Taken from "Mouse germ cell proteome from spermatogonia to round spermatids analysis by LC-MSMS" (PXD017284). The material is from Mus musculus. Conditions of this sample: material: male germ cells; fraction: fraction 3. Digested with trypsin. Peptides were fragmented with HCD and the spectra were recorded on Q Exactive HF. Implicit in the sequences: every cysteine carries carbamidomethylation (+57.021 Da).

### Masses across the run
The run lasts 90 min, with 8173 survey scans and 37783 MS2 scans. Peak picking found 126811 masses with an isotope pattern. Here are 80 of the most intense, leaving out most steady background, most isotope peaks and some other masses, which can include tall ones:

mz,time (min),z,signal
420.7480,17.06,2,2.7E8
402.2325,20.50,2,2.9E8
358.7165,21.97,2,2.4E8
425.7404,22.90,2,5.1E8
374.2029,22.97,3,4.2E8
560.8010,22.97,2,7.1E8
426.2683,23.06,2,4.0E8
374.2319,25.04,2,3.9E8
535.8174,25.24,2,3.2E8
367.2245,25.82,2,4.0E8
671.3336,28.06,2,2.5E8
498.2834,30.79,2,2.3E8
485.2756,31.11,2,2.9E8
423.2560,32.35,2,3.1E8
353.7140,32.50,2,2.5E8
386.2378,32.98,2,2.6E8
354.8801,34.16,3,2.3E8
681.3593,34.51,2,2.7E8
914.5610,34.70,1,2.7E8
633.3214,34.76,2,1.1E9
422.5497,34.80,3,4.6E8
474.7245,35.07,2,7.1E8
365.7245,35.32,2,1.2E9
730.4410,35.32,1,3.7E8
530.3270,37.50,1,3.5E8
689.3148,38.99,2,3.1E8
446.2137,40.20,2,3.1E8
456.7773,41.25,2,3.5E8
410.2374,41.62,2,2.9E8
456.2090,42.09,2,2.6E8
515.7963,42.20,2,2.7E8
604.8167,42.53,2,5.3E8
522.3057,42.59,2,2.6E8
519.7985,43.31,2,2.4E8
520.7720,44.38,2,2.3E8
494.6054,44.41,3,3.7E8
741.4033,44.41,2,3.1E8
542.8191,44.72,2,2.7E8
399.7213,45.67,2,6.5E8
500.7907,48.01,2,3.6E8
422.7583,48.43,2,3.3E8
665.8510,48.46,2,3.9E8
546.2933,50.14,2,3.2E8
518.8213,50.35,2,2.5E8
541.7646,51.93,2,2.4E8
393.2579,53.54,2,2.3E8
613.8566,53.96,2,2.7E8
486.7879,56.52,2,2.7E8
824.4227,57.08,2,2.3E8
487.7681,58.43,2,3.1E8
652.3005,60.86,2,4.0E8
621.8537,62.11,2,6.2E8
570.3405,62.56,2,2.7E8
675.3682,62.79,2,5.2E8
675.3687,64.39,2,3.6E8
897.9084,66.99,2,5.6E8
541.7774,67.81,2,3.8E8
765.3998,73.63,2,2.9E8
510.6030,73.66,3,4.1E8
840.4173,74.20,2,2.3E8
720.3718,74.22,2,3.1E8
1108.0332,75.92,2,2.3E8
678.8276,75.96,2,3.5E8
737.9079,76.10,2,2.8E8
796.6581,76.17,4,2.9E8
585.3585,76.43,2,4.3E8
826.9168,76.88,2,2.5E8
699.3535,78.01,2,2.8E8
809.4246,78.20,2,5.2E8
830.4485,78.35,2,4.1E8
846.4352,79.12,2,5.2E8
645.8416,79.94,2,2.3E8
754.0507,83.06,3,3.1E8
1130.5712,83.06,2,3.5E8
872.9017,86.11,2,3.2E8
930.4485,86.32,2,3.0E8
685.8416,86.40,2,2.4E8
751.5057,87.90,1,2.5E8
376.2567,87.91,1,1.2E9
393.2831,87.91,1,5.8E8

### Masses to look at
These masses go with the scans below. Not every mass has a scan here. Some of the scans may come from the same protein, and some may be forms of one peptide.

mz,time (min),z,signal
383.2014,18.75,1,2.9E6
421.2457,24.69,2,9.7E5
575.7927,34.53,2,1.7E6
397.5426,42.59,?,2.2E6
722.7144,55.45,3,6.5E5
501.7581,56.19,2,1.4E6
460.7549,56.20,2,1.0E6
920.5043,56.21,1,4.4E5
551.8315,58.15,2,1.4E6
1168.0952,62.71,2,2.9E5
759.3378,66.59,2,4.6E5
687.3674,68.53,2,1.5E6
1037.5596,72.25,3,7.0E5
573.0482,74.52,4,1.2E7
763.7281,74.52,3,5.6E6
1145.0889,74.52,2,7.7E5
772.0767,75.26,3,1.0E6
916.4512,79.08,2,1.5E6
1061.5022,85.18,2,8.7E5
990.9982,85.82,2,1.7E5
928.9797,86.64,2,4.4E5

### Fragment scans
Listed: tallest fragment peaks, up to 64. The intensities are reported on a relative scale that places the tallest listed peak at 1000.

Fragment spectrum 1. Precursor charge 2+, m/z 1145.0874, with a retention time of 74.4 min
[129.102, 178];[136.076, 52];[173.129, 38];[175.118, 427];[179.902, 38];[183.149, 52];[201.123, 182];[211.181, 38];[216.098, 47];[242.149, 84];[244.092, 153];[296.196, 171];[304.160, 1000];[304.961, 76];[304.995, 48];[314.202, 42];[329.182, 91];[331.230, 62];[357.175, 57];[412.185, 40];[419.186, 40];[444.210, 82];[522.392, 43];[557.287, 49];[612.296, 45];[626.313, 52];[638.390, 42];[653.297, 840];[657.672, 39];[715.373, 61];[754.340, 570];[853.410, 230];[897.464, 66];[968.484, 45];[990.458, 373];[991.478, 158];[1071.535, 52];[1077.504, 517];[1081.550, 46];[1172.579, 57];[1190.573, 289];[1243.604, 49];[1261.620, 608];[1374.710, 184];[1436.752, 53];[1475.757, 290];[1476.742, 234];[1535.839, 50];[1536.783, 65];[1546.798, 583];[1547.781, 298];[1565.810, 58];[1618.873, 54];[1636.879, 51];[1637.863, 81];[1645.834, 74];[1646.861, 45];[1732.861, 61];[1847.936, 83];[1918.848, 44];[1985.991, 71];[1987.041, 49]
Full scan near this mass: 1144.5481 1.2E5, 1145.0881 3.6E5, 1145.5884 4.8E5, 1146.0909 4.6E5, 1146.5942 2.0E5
Proposed sequence: LSLQDSVATLALSHVTPHDER
Estimated confidence: 0.99
Source protein: Cell surface glycoprotein MUC18 (Mcam, Q8R2Y2)
Fragment assignments:
- y1, 175.118
- y2, 304.160
- y3, 419.186
- y5, 653.297
- y6, 754.340
- y7, 853.410
- y8, 990.458
- y9, 1077.504
- y10, 1190.573
- y11, 1261.620
- y12, 1374.710
- y13, 1475.757
- y14, 1546.798
- y15, 1645.834
- y16, 1732.861
- y17, 1847.936
- b2, 201.123
- b3, 314.202
- b5, 557.287
- b14, 1436.752
- b15, 1535.839
- b16, 1636.879
- b19, 1985.991
- y10-18, 1172.579
- y11-18, 1243.604
- b3-18, 296.196
- b6-18, 626.313
- b9-18, 897.464
- b16-18, 1618.873
- a2, 173.129
- internal QD-28, 216.098
- internal LQ, 242.149
- internal QD, 244.092
- internal SLQ, 329.182
- internal LQD, 357.175

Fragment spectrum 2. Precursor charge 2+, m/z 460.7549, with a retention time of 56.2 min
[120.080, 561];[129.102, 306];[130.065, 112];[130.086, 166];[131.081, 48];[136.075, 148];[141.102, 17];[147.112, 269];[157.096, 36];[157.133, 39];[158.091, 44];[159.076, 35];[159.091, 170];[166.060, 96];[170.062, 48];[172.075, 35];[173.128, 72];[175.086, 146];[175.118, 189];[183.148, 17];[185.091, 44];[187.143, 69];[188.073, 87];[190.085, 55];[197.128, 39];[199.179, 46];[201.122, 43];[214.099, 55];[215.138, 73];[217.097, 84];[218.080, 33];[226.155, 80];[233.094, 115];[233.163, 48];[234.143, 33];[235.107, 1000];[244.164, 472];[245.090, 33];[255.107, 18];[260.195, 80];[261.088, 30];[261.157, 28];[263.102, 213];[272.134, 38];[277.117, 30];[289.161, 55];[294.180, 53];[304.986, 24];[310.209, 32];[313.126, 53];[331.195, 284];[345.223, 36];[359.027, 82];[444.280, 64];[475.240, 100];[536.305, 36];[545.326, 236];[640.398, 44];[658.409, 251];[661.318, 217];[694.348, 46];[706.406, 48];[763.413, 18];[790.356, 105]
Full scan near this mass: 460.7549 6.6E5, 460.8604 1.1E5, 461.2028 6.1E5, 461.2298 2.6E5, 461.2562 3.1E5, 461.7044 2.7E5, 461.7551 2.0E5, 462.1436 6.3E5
Proposed sequence: DFLEGVIK
Estimated confidence: 0.85
Other contenders: DFAVDIIK, 0.05
Source protein: Protein DOP1A (Dop1a, Q8BL99)
Fragment assignments (top candidate):
- y1, 147.112
- y2, 260.195
- y5, 545.326
- y6, 658.409
- b2, 263.102
- b6, 661.318
- y1-18, 129.102
- y1-17, 130.086
- y6-18, 640.398
- b2-18, 245.090
- a2, 235.107
- internal GV, 157.096
- internal FL-28, 233.163
- internal FL, 261.157
- imm. F, 120.080

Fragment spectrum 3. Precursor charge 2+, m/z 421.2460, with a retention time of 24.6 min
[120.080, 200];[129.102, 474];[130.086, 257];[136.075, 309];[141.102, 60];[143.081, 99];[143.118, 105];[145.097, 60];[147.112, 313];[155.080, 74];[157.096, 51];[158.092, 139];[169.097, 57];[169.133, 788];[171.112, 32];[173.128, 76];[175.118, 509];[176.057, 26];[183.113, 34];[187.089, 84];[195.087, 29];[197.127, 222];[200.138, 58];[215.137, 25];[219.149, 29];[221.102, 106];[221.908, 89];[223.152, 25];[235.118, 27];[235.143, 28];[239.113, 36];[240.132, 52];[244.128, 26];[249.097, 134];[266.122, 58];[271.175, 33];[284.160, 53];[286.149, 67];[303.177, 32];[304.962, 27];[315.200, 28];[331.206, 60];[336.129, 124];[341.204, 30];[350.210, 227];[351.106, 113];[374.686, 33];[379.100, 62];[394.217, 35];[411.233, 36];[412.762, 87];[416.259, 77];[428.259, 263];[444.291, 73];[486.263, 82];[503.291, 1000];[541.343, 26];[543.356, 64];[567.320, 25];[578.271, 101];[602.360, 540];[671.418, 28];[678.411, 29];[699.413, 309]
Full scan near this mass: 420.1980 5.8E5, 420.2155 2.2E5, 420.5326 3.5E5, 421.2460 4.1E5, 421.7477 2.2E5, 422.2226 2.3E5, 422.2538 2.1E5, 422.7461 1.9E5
Proposed sequence: AAPVSIQR
Estimated confidence: 0.65
Other contenders: AAPVSLQR, 0.30
Source protein: LIM and SH3 domain protein 1 (Lasp1, Q61792) (or a close relative)
Fragment assignments (top candidate):
- y1, 175.118
- y2, 303.177
- y3, 416.259
- y4, 503.291
- y5, 602.360
- y6, 699.413
- y6(2+), 350.210
- b2, 143.081
- b3, 240.132
- y1-17, 158.092
- y2-17, 286.149
- y4-17, 486.263
- y6-18(2+), 341.204
- internal PVS, 284.160

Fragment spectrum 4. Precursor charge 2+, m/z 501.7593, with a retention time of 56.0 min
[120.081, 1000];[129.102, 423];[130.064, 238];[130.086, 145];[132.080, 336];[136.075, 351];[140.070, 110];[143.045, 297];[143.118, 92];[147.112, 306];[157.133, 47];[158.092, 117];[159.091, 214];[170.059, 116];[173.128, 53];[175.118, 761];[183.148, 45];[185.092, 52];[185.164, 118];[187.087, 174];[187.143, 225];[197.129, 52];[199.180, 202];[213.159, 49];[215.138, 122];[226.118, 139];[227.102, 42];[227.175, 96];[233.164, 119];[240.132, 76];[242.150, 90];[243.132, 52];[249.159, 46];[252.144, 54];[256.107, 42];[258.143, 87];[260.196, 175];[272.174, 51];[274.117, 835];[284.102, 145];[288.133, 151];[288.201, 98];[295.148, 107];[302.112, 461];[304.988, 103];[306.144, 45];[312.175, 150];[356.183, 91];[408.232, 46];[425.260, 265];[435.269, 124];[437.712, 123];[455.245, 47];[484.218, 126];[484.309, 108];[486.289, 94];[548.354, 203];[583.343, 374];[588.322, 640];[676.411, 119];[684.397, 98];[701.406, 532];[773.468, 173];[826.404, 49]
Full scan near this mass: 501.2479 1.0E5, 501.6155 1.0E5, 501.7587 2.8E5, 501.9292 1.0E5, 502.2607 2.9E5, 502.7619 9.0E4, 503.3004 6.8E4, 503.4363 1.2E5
Proposed sequence: DWLYLHR
Estimated confidence: 0.99
Source protein: Homeobox protein TGIF2 (Tgif2, Q8C0Y1)
Fragment assignments:
- y1, 175.118
- y2, 312.175
- y3, 425.260
- y4, 588.322
- y5, 701.406
- b2, 302.112
- y1-17, 158.092
- y2-17, 295.148
- y3-17, 408.232
- b2-18, 284.102
- a2, 274.117
- imm. Y, 136.075
- imm. W, 159.091

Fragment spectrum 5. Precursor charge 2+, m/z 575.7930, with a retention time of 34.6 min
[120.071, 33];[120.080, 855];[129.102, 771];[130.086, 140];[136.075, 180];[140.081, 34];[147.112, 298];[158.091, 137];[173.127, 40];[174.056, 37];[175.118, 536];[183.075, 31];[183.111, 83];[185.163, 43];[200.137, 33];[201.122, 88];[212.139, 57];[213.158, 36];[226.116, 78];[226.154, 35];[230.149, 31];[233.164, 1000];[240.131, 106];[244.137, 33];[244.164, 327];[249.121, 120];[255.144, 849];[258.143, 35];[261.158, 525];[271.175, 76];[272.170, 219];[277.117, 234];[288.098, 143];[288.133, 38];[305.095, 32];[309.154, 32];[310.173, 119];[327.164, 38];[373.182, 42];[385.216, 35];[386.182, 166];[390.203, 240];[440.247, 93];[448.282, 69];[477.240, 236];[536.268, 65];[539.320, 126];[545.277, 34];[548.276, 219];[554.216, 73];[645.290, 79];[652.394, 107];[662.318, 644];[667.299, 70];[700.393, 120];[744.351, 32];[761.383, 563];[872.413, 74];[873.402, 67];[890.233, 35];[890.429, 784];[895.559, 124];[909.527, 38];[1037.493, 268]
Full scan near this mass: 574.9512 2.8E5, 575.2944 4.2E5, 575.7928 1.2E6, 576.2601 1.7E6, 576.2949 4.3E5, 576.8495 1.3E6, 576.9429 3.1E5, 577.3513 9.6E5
Proposed sequence: IFEVNASSQR
Estimated confidence: 0.99
Source protein: ATPase family AAA domain-containing protein 5 (Atad5, Q4QY64)
Fragment assignments:
- y1, 175.118
- y4, 477.240
- y5, 548.276
- y6, 662.318
- y8, 890.429
- y9, 1037.493
- b2, 261.158
- b3, 390.203
- b7, 761.383
- y1-17, 158.091
- y3-17, 373.182
- y6-17, 645.290
- y8-18, 872.413
- y8-17, 873.402
- b7-17, 744.351
- a2, 233.164
- internal FE-28, 249.121
- internal FE, 277.117
- imm. F, 120.080

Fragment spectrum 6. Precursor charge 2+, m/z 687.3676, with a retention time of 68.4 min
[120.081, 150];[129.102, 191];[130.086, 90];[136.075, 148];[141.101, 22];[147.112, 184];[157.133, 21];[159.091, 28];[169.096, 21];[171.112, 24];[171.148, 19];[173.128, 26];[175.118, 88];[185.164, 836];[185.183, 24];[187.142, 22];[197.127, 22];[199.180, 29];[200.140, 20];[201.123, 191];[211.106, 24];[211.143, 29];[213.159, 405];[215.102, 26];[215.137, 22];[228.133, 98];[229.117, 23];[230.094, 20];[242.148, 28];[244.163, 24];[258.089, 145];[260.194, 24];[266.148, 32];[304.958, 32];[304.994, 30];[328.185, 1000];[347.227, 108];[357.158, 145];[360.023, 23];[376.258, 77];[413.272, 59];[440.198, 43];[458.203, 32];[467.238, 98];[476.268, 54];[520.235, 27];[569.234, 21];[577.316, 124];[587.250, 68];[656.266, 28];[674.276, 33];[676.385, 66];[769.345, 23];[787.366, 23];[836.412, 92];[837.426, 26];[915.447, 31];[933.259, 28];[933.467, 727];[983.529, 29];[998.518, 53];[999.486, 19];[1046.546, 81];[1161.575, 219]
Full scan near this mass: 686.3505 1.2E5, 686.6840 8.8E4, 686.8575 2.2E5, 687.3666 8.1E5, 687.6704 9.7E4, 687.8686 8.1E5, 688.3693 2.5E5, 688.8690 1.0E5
Proposed sequence: LVDLPCVTESLK
Estimated confidence: 0.99
Source protein: Transcription initiation factor TFIID subunit 7 (Taf7, Q9R1C0)
Fragment assignments:
- y1, 147.112
- y2, 260.194
- y3, 347.227
- y4, 476.268
- y5, 577.316
- y6, 676.385
- y7, 836.412
- y8, 933.467
- y8(2+), 467.238
- y9, 1046.546
- y10, 1161.575
- b2, 213.159
- b3, 328.185
- y1-18, 129.102
- y1-17, 130.086
- a2, 185.164
- internal VT-28, 173.128
- internal VT, 201.123
- internal LP, 211.143
- internal VD, 215.102
- internal DL, 229.117
- internal PC-28, 230.094
- internal PC, 258.089
- internal PCV, 357.158
- internal PCVT, 458.203
- internal PCVTE, 587.250
- internal PCVTES, 674.276

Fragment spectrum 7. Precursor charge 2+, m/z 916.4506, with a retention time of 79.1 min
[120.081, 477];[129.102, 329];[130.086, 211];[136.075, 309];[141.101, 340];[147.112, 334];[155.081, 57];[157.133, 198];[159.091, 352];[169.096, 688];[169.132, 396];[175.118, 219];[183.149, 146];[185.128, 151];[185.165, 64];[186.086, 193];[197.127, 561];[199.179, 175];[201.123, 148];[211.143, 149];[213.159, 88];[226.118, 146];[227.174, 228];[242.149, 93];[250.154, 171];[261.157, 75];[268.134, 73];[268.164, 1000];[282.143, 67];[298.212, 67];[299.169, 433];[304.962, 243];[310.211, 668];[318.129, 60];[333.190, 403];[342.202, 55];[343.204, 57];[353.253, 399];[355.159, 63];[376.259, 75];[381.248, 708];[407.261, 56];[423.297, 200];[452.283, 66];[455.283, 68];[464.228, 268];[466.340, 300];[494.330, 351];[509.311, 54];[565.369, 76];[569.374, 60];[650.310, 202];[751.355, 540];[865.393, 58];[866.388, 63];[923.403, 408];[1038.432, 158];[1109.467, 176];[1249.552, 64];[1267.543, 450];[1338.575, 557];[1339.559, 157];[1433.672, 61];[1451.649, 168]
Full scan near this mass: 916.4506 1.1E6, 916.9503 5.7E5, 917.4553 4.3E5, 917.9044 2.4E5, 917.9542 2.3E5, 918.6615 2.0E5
Proposed sequence: APVLLAGTADGN(+0.98)TWMWK
Estimated confidence: 0.98
Source protein: Angio-associated migratory cell protein (Aamp, J3QN89)
Fragment assignments:
- y1, 147.112
- y2, 333.190
- y3, 464.228
- y4, 650.310
- y5, 751.355
- y6, 866.388
- y7, 923.403
- y8, 1038.432
- y9, 1109.467
- y11, 1267.543
- y12, 1338.575
- y13, 1451.649
- b2, 169.096
- b3, 268.164
- b4, 381.248
- b5, 494.330
- b6, 565.369
- y1-18, 129.102
- y1-17, 130.086
- b3-18, 250.154
- a2, 141.101
- a4, 353.253
- a5, 466.340
- internal LA-28, 157.133
- internal PV-28, 169.132
- internal LA, 185.128
- internal VL-28, 185.165
- internal PV, 197.127
- internal LL-28, 199.179
- internal VL, 213.159
- internal LL, 227.174
- internal LAG, 242.149
- internal LLA, 298.212
- internal PVL, 310.211
- internal PVLL, 423.297
- imm. W, 159.091

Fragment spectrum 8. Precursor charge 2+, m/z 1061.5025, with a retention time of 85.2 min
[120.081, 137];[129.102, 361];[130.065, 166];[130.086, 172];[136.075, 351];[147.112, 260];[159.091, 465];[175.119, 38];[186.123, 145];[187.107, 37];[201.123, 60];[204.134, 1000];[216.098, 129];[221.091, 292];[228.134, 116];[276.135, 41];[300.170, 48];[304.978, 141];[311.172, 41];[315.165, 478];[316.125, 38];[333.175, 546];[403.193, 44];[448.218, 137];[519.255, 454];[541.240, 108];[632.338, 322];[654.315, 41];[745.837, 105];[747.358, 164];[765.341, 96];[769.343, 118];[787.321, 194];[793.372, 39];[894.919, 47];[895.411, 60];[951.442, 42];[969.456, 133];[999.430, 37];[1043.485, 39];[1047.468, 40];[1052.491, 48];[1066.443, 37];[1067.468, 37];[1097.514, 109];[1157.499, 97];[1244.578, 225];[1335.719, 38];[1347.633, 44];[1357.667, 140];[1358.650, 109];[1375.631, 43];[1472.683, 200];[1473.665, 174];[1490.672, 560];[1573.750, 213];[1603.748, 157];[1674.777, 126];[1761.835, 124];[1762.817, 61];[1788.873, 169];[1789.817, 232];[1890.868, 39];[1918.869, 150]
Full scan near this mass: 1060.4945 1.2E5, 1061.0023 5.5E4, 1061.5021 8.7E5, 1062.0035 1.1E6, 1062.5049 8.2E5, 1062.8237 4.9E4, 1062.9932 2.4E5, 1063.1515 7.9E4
Proposed sequence: no peptide assigned

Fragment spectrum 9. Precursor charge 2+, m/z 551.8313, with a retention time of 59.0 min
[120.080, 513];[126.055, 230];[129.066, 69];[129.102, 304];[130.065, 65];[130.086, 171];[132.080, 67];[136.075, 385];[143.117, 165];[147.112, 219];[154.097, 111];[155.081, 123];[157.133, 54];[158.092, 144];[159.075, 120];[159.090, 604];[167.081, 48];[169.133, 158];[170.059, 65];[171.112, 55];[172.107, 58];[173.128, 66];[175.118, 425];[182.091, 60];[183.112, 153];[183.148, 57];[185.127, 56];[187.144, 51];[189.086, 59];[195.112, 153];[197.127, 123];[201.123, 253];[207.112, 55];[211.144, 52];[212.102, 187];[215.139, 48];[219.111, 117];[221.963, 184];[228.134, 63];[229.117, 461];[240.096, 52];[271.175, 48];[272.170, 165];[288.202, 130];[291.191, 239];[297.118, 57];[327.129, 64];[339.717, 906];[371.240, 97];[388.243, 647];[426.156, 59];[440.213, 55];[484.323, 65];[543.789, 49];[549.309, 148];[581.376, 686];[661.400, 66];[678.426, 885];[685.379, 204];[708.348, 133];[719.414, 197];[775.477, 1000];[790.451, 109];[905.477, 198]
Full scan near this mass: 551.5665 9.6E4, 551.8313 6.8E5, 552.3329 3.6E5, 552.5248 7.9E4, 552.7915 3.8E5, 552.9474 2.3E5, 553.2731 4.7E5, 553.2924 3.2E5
Proposed sequence: LDVPPPLVPR
Estimated confidence: 0.99
Source protein: Mediator of DNA damage checkpoint protein 1 (Mdc1, Q5PSV9)
Fragment assignments:
- y1, 175.118
- y2, 272.170
- y3, 371.240
- y4, 484.323
- y5, 581.376
- y5(2+), 291.191
- y6, 678.426
- y6(2+), 339.717
- y7, 775.477
- y7(2+), 388.243
- b2, 229.117
- y1-17, 158.092
- y6-17, 661.400
- a2, 201.123
- internal VP-28, 169.133
- internal PL-28, 183.148
- internal PP, 195.112
- internal VP, 197.127
- internal PL, 211.144

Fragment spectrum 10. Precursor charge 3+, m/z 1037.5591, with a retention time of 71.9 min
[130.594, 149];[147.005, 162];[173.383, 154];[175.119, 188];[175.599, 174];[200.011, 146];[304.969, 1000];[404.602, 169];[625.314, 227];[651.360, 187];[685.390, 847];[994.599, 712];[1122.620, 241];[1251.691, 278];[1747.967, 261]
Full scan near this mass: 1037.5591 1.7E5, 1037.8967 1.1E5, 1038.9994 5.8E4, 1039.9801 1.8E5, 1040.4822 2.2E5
Proposed sequence: TPEPLISTGPELQPPTSIEQPVIPKPTSR via the M+1 peak
Estimated confidence: 0.60
Source protein: Mediator of DNA damage checkpoint protein 1 (Mdc1, Q5PSV9), if the peptide is right
Fragment assignments:
- y1, 175.119
- y6, 685.390
- y9, 994.599
- y11, 1251.691
- b6, 651.360
- internal PPTSIE, 625.314

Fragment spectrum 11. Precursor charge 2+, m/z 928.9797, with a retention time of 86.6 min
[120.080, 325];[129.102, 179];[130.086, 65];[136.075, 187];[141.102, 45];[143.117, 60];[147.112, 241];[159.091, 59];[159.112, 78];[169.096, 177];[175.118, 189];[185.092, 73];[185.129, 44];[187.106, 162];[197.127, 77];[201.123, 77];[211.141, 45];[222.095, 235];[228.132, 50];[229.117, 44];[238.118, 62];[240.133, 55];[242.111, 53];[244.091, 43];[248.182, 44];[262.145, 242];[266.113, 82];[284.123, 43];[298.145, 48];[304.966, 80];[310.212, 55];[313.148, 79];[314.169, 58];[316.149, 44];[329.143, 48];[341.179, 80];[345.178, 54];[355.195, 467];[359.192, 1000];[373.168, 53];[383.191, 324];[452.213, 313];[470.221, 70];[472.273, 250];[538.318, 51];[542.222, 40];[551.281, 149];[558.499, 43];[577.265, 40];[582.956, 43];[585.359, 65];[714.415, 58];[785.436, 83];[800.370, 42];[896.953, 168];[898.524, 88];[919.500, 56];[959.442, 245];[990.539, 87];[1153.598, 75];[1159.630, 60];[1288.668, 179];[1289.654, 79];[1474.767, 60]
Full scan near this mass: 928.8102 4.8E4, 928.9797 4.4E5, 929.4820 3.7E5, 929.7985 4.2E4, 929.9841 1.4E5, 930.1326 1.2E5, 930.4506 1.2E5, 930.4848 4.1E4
Proposed sequence: (-17.03)-QTAVSVENFIAELLPDK
Estimated confidence: 0.99
Source protein: Protein PRRC1 (Prrc1, Q3UPH1)
Fragment assignments:
- y1, 147.112
- y3, 359.192
- y4, 472.273
- y5, 585.359
- y7, 785.436
- y8, 898.524
- y10, 1159.630
- y11, 1288.668
- y13, 1474.767
- b3, 284.123
- b4, 383.191
- b5, 470.221
- b9, 959.442
- y1-18, 129.102
- y1-17, 130.086
- y3-18, 341.179
- b3-18, 266.113
- b5-18, 452.213
- b6-18, 551.281
- a2, 185.092
- a4, 355.195
- internal VS-28, 159.112
- internal VS-18, 169.096
- internal IA, 185.129
- internal VS, 187.106
- internal VE-28, 201.123
- internal LP, 211.141
- internal VE, 229.117
- internal EN, 244.091
- internal IAE, 314.169
- internal SVE, 316.149
- imm. F, 120.080

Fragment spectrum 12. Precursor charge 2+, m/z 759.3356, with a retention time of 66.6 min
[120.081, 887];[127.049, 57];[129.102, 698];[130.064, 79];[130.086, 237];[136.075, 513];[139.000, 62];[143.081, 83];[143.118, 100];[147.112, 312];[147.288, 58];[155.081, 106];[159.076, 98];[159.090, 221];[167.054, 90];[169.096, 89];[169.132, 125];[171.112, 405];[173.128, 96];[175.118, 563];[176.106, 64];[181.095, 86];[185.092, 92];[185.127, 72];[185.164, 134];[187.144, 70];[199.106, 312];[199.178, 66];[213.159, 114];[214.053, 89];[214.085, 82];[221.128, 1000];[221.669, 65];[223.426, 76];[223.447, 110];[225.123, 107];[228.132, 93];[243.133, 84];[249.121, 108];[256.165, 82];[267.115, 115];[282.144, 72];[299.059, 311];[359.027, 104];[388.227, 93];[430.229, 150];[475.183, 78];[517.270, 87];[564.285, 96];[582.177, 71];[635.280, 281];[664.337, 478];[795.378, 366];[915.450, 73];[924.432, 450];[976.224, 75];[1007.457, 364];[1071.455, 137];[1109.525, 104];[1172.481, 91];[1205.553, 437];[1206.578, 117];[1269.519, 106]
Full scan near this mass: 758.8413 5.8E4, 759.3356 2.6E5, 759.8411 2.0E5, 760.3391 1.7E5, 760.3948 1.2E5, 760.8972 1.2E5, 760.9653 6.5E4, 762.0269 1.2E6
Proposed sequence: TFPTM(+15.99)EMFENVR
Estimated confidence: 0.99
Source protein: Decapping and exoribonuclease protein (Dxo, O70348)
Fragment assignments:
- y1, 175.118
- y3, 388.227
- y4, 517.270
- y5, 664.337
- y6, 795.378
- y8, 1071.455
- y10(2+), 635.280
- b2, 249.121
- y8-64, 1007.457
- y10-64, 1205.553
- a2, 221.128
- internal PTM(+15.99)E, 475.183
- imm. F, 120.081

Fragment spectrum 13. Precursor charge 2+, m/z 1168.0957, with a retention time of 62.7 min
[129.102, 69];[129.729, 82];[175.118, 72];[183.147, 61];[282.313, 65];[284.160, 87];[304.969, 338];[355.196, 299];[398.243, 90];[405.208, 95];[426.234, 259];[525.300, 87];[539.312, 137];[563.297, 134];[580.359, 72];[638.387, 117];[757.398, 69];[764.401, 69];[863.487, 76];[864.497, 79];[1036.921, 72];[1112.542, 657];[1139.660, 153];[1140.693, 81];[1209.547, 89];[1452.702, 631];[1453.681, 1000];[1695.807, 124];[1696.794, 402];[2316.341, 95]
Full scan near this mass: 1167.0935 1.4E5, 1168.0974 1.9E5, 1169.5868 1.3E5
Proposed sequence: LPSVAAVGSVPQDPAAHMSITER via the M+2 peak
Estimated confidence: 0.90
Source protein: Lipopolysaccharide-responsive and beige-like anchor protein (Lrba, E9Q3Y4)
Fragment assignments:
- y1, 175.118
- y3, 405.208
- y10, 1112.542
- y13, 1452.702
- y16, 1695.807
- b6, 539.312
- b7, 638.387
- y11-18, 1209.547
- b10-18, 863.487
- a2, 183.147
- internal PSV, 284.160
- internal PSVA, 355.196
- internal PSVAA, 426.234
- internal PSVAAV, 525.300
- b10-18 M+1, 864.497

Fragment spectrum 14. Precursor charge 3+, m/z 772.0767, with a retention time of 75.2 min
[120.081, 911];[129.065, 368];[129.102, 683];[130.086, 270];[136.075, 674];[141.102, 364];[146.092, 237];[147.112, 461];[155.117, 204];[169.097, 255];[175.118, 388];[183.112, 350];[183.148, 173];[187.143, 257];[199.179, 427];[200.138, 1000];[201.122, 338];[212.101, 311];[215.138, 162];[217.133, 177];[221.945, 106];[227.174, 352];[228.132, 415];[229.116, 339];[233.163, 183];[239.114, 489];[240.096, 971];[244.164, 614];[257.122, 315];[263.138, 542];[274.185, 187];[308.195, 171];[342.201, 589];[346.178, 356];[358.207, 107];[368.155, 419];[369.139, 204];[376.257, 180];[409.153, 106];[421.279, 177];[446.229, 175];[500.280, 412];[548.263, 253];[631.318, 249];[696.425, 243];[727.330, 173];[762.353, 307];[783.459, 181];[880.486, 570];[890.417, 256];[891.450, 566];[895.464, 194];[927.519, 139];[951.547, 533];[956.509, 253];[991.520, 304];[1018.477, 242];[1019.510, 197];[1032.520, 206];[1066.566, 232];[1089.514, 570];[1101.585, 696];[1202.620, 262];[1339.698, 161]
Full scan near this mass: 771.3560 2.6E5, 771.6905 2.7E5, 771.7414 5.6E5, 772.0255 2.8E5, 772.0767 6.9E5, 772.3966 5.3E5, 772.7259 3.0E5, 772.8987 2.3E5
Proposed sequence: QQEPAPPLLHTPLPFVSENAK via the M+1 peak
Estimated confidence: 0.90
Source protein: Homeobox protein TGIF2 (Tgif2, Q8C0Y1)
Fragment assignments:
- y1, 147.112
- y5, 548.263
- y8, 891.450
- y8(2+), 446.229
- y10, 1101.585
- y11, 1202.620
- y12, 1339.698
- y16(2+), 880.486
- b2, 257.122
- b18(2+), 991.520
- y1-18, 129.102
- y1-17, 130.086
- y2-18, 200.138
- y2-17, 201.122
- b2-18, 239.114
- b2-17, 240.096
- b3-18, 368.155
- b3-17, 369.139
- b9-18, 956.509
- internal PPL, 308.195
- internal PPLL, 421.279
- imm. F, 120.081

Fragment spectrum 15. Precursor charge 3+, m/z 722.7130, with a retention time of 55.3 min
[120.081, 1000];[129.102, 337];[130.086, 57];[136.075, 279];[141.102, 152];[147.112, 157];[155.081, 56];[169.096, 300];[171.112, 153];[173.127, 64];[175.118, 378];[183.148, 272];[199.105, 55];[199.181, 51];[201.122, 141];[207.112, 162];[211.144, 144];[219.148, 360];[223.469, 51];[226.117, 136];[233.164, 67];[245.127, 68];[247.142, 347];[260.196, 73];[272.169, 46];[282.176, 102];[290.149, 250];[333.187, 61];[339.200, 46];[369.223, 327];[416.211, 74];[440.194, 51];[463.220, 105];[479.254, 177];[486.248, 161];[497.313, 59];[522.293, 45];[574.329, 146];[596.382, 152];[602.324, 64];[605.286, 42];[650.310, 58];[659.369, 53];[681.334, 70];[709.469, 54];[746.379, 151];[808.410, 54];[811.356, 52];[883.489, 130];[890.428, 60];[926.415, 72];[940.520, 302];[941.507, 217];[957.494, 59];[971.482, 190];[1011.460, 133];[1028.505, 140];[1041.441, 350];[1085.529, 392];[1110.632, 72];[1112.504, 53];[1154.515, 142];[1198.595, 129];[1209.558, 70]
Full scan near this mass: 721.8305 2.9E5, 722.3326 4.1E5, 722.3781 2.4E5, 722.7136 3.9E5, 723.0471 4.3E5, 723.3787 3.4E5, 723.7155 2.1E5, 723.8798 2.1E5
Proposed sequence: APILQDCGSLN(+0.98)GTQIVKPPR via the M+1 peak
Estimated confidence: 0.80
Source protein: Mediator of DNA damage checkpoint protein 1 (Mdc1, Q5PSV9), if the peptide is right
Fragment assignments:
- y1, 175.118
- y2, 272.169
- y3, 369.223
- y4, 497.313
- y5, 596.382
- y6, 709.469
- y10, 1110.632
- b2, 169.096
- b3, 282.176
- b12-18, 1209.558
- a2, 141.102

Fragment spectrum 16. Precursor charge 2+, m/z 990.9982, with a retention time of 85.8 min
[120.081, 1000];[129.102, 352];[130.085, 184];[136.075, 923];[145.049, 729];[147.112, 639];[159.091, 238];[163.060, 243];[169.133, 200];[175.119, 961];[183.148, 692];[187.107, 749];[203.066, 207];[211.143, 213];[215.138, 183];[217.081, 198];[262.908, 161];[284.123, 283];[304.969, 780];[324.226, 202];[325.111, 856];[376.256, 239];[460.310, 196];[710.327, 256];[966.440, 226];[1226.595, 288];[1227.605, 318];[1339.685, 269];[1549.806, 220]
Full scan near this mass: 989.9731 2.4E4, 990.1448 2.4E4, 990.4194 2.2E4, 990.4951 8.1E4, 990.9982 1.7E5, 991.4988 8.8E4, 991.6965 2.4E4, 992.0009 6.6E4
Proposed sequence: no peptide assigned

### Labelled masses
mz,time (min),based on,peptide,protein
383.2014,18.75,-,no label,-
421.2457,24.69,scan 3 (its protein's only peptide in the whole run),AAPVSIQR (I or L uncertain),Lasp1 (or a close relative) (rests on one peptide)
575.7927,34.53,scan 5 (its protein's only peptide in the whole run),IFEVNASSQR,Atad5 (rests on one peptide)
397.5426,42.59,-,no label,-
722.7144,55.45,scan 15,APILQDCGSLN(+0.98)GTQIVKPPR via the M+1 peak (uncertain),"Mdc1, if the peptide is right"
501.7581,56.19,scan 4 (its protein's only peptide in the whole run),DWLYLHR,Tgif2 (rests on one peptide)
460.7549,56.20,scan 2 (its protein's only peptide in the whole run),DFLEGVIK,Dop1a (rests on one peptide)
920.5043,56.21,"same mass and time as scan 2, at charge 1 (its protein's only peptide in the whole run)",DFLEGVIK,Dop1a (rests on one peptide)
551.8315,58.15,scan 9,LDVPPPLVPR,Mdc1
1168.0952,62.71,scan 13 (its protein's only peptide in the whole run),LPSVAAVGSVPQDPAAHMSITER via the M+2 peak,Lrba (rests on one peptide)
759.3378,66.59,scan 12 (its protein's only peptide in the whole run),TFPTM(+15.99)EMFENVR,Dxo (rests on one peptide)
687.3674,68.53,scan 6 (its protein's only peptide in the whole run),LVDLPCVTESLK,Taf7 (rests on one peptide)
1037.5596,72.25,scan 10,TPEPLISTGPELQPPTSIEQPVIPKPTSR via the M+1 peak (uncertain),"Mdc1, if the peptide is right"
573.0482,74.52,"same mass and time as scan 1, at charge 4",LSLQDSVATLALSHVTPHDER,Mcam
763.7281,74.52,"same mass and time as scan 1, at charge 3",LSLQDSVATLALSHVTPHDER,Mcam
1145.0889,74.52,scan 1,LSLQDSVATLALSHVTPHDER,Mcam
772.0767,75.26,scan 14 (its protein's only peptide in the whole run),QQEPAPPLLHTPLPFVSENAK via the M+1 peak,Tgif2 (rests on one peptide)
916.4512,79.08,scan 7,APVLLAGTADGN(+0.98)TWMWK,Aamp
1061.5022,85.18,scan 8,no label,-
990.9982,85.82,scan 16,no label,-
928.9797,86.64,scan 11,(-17.03)-QTAVSVENFIAELLPDK,Prrc1

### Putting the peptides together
- Scans 4 and 14: 2 peptides of Homeobox protein TGIF2 (Tgif2, Q8C0Y1). These scans cover residues 35-41 and 217-237 of its 237 residues.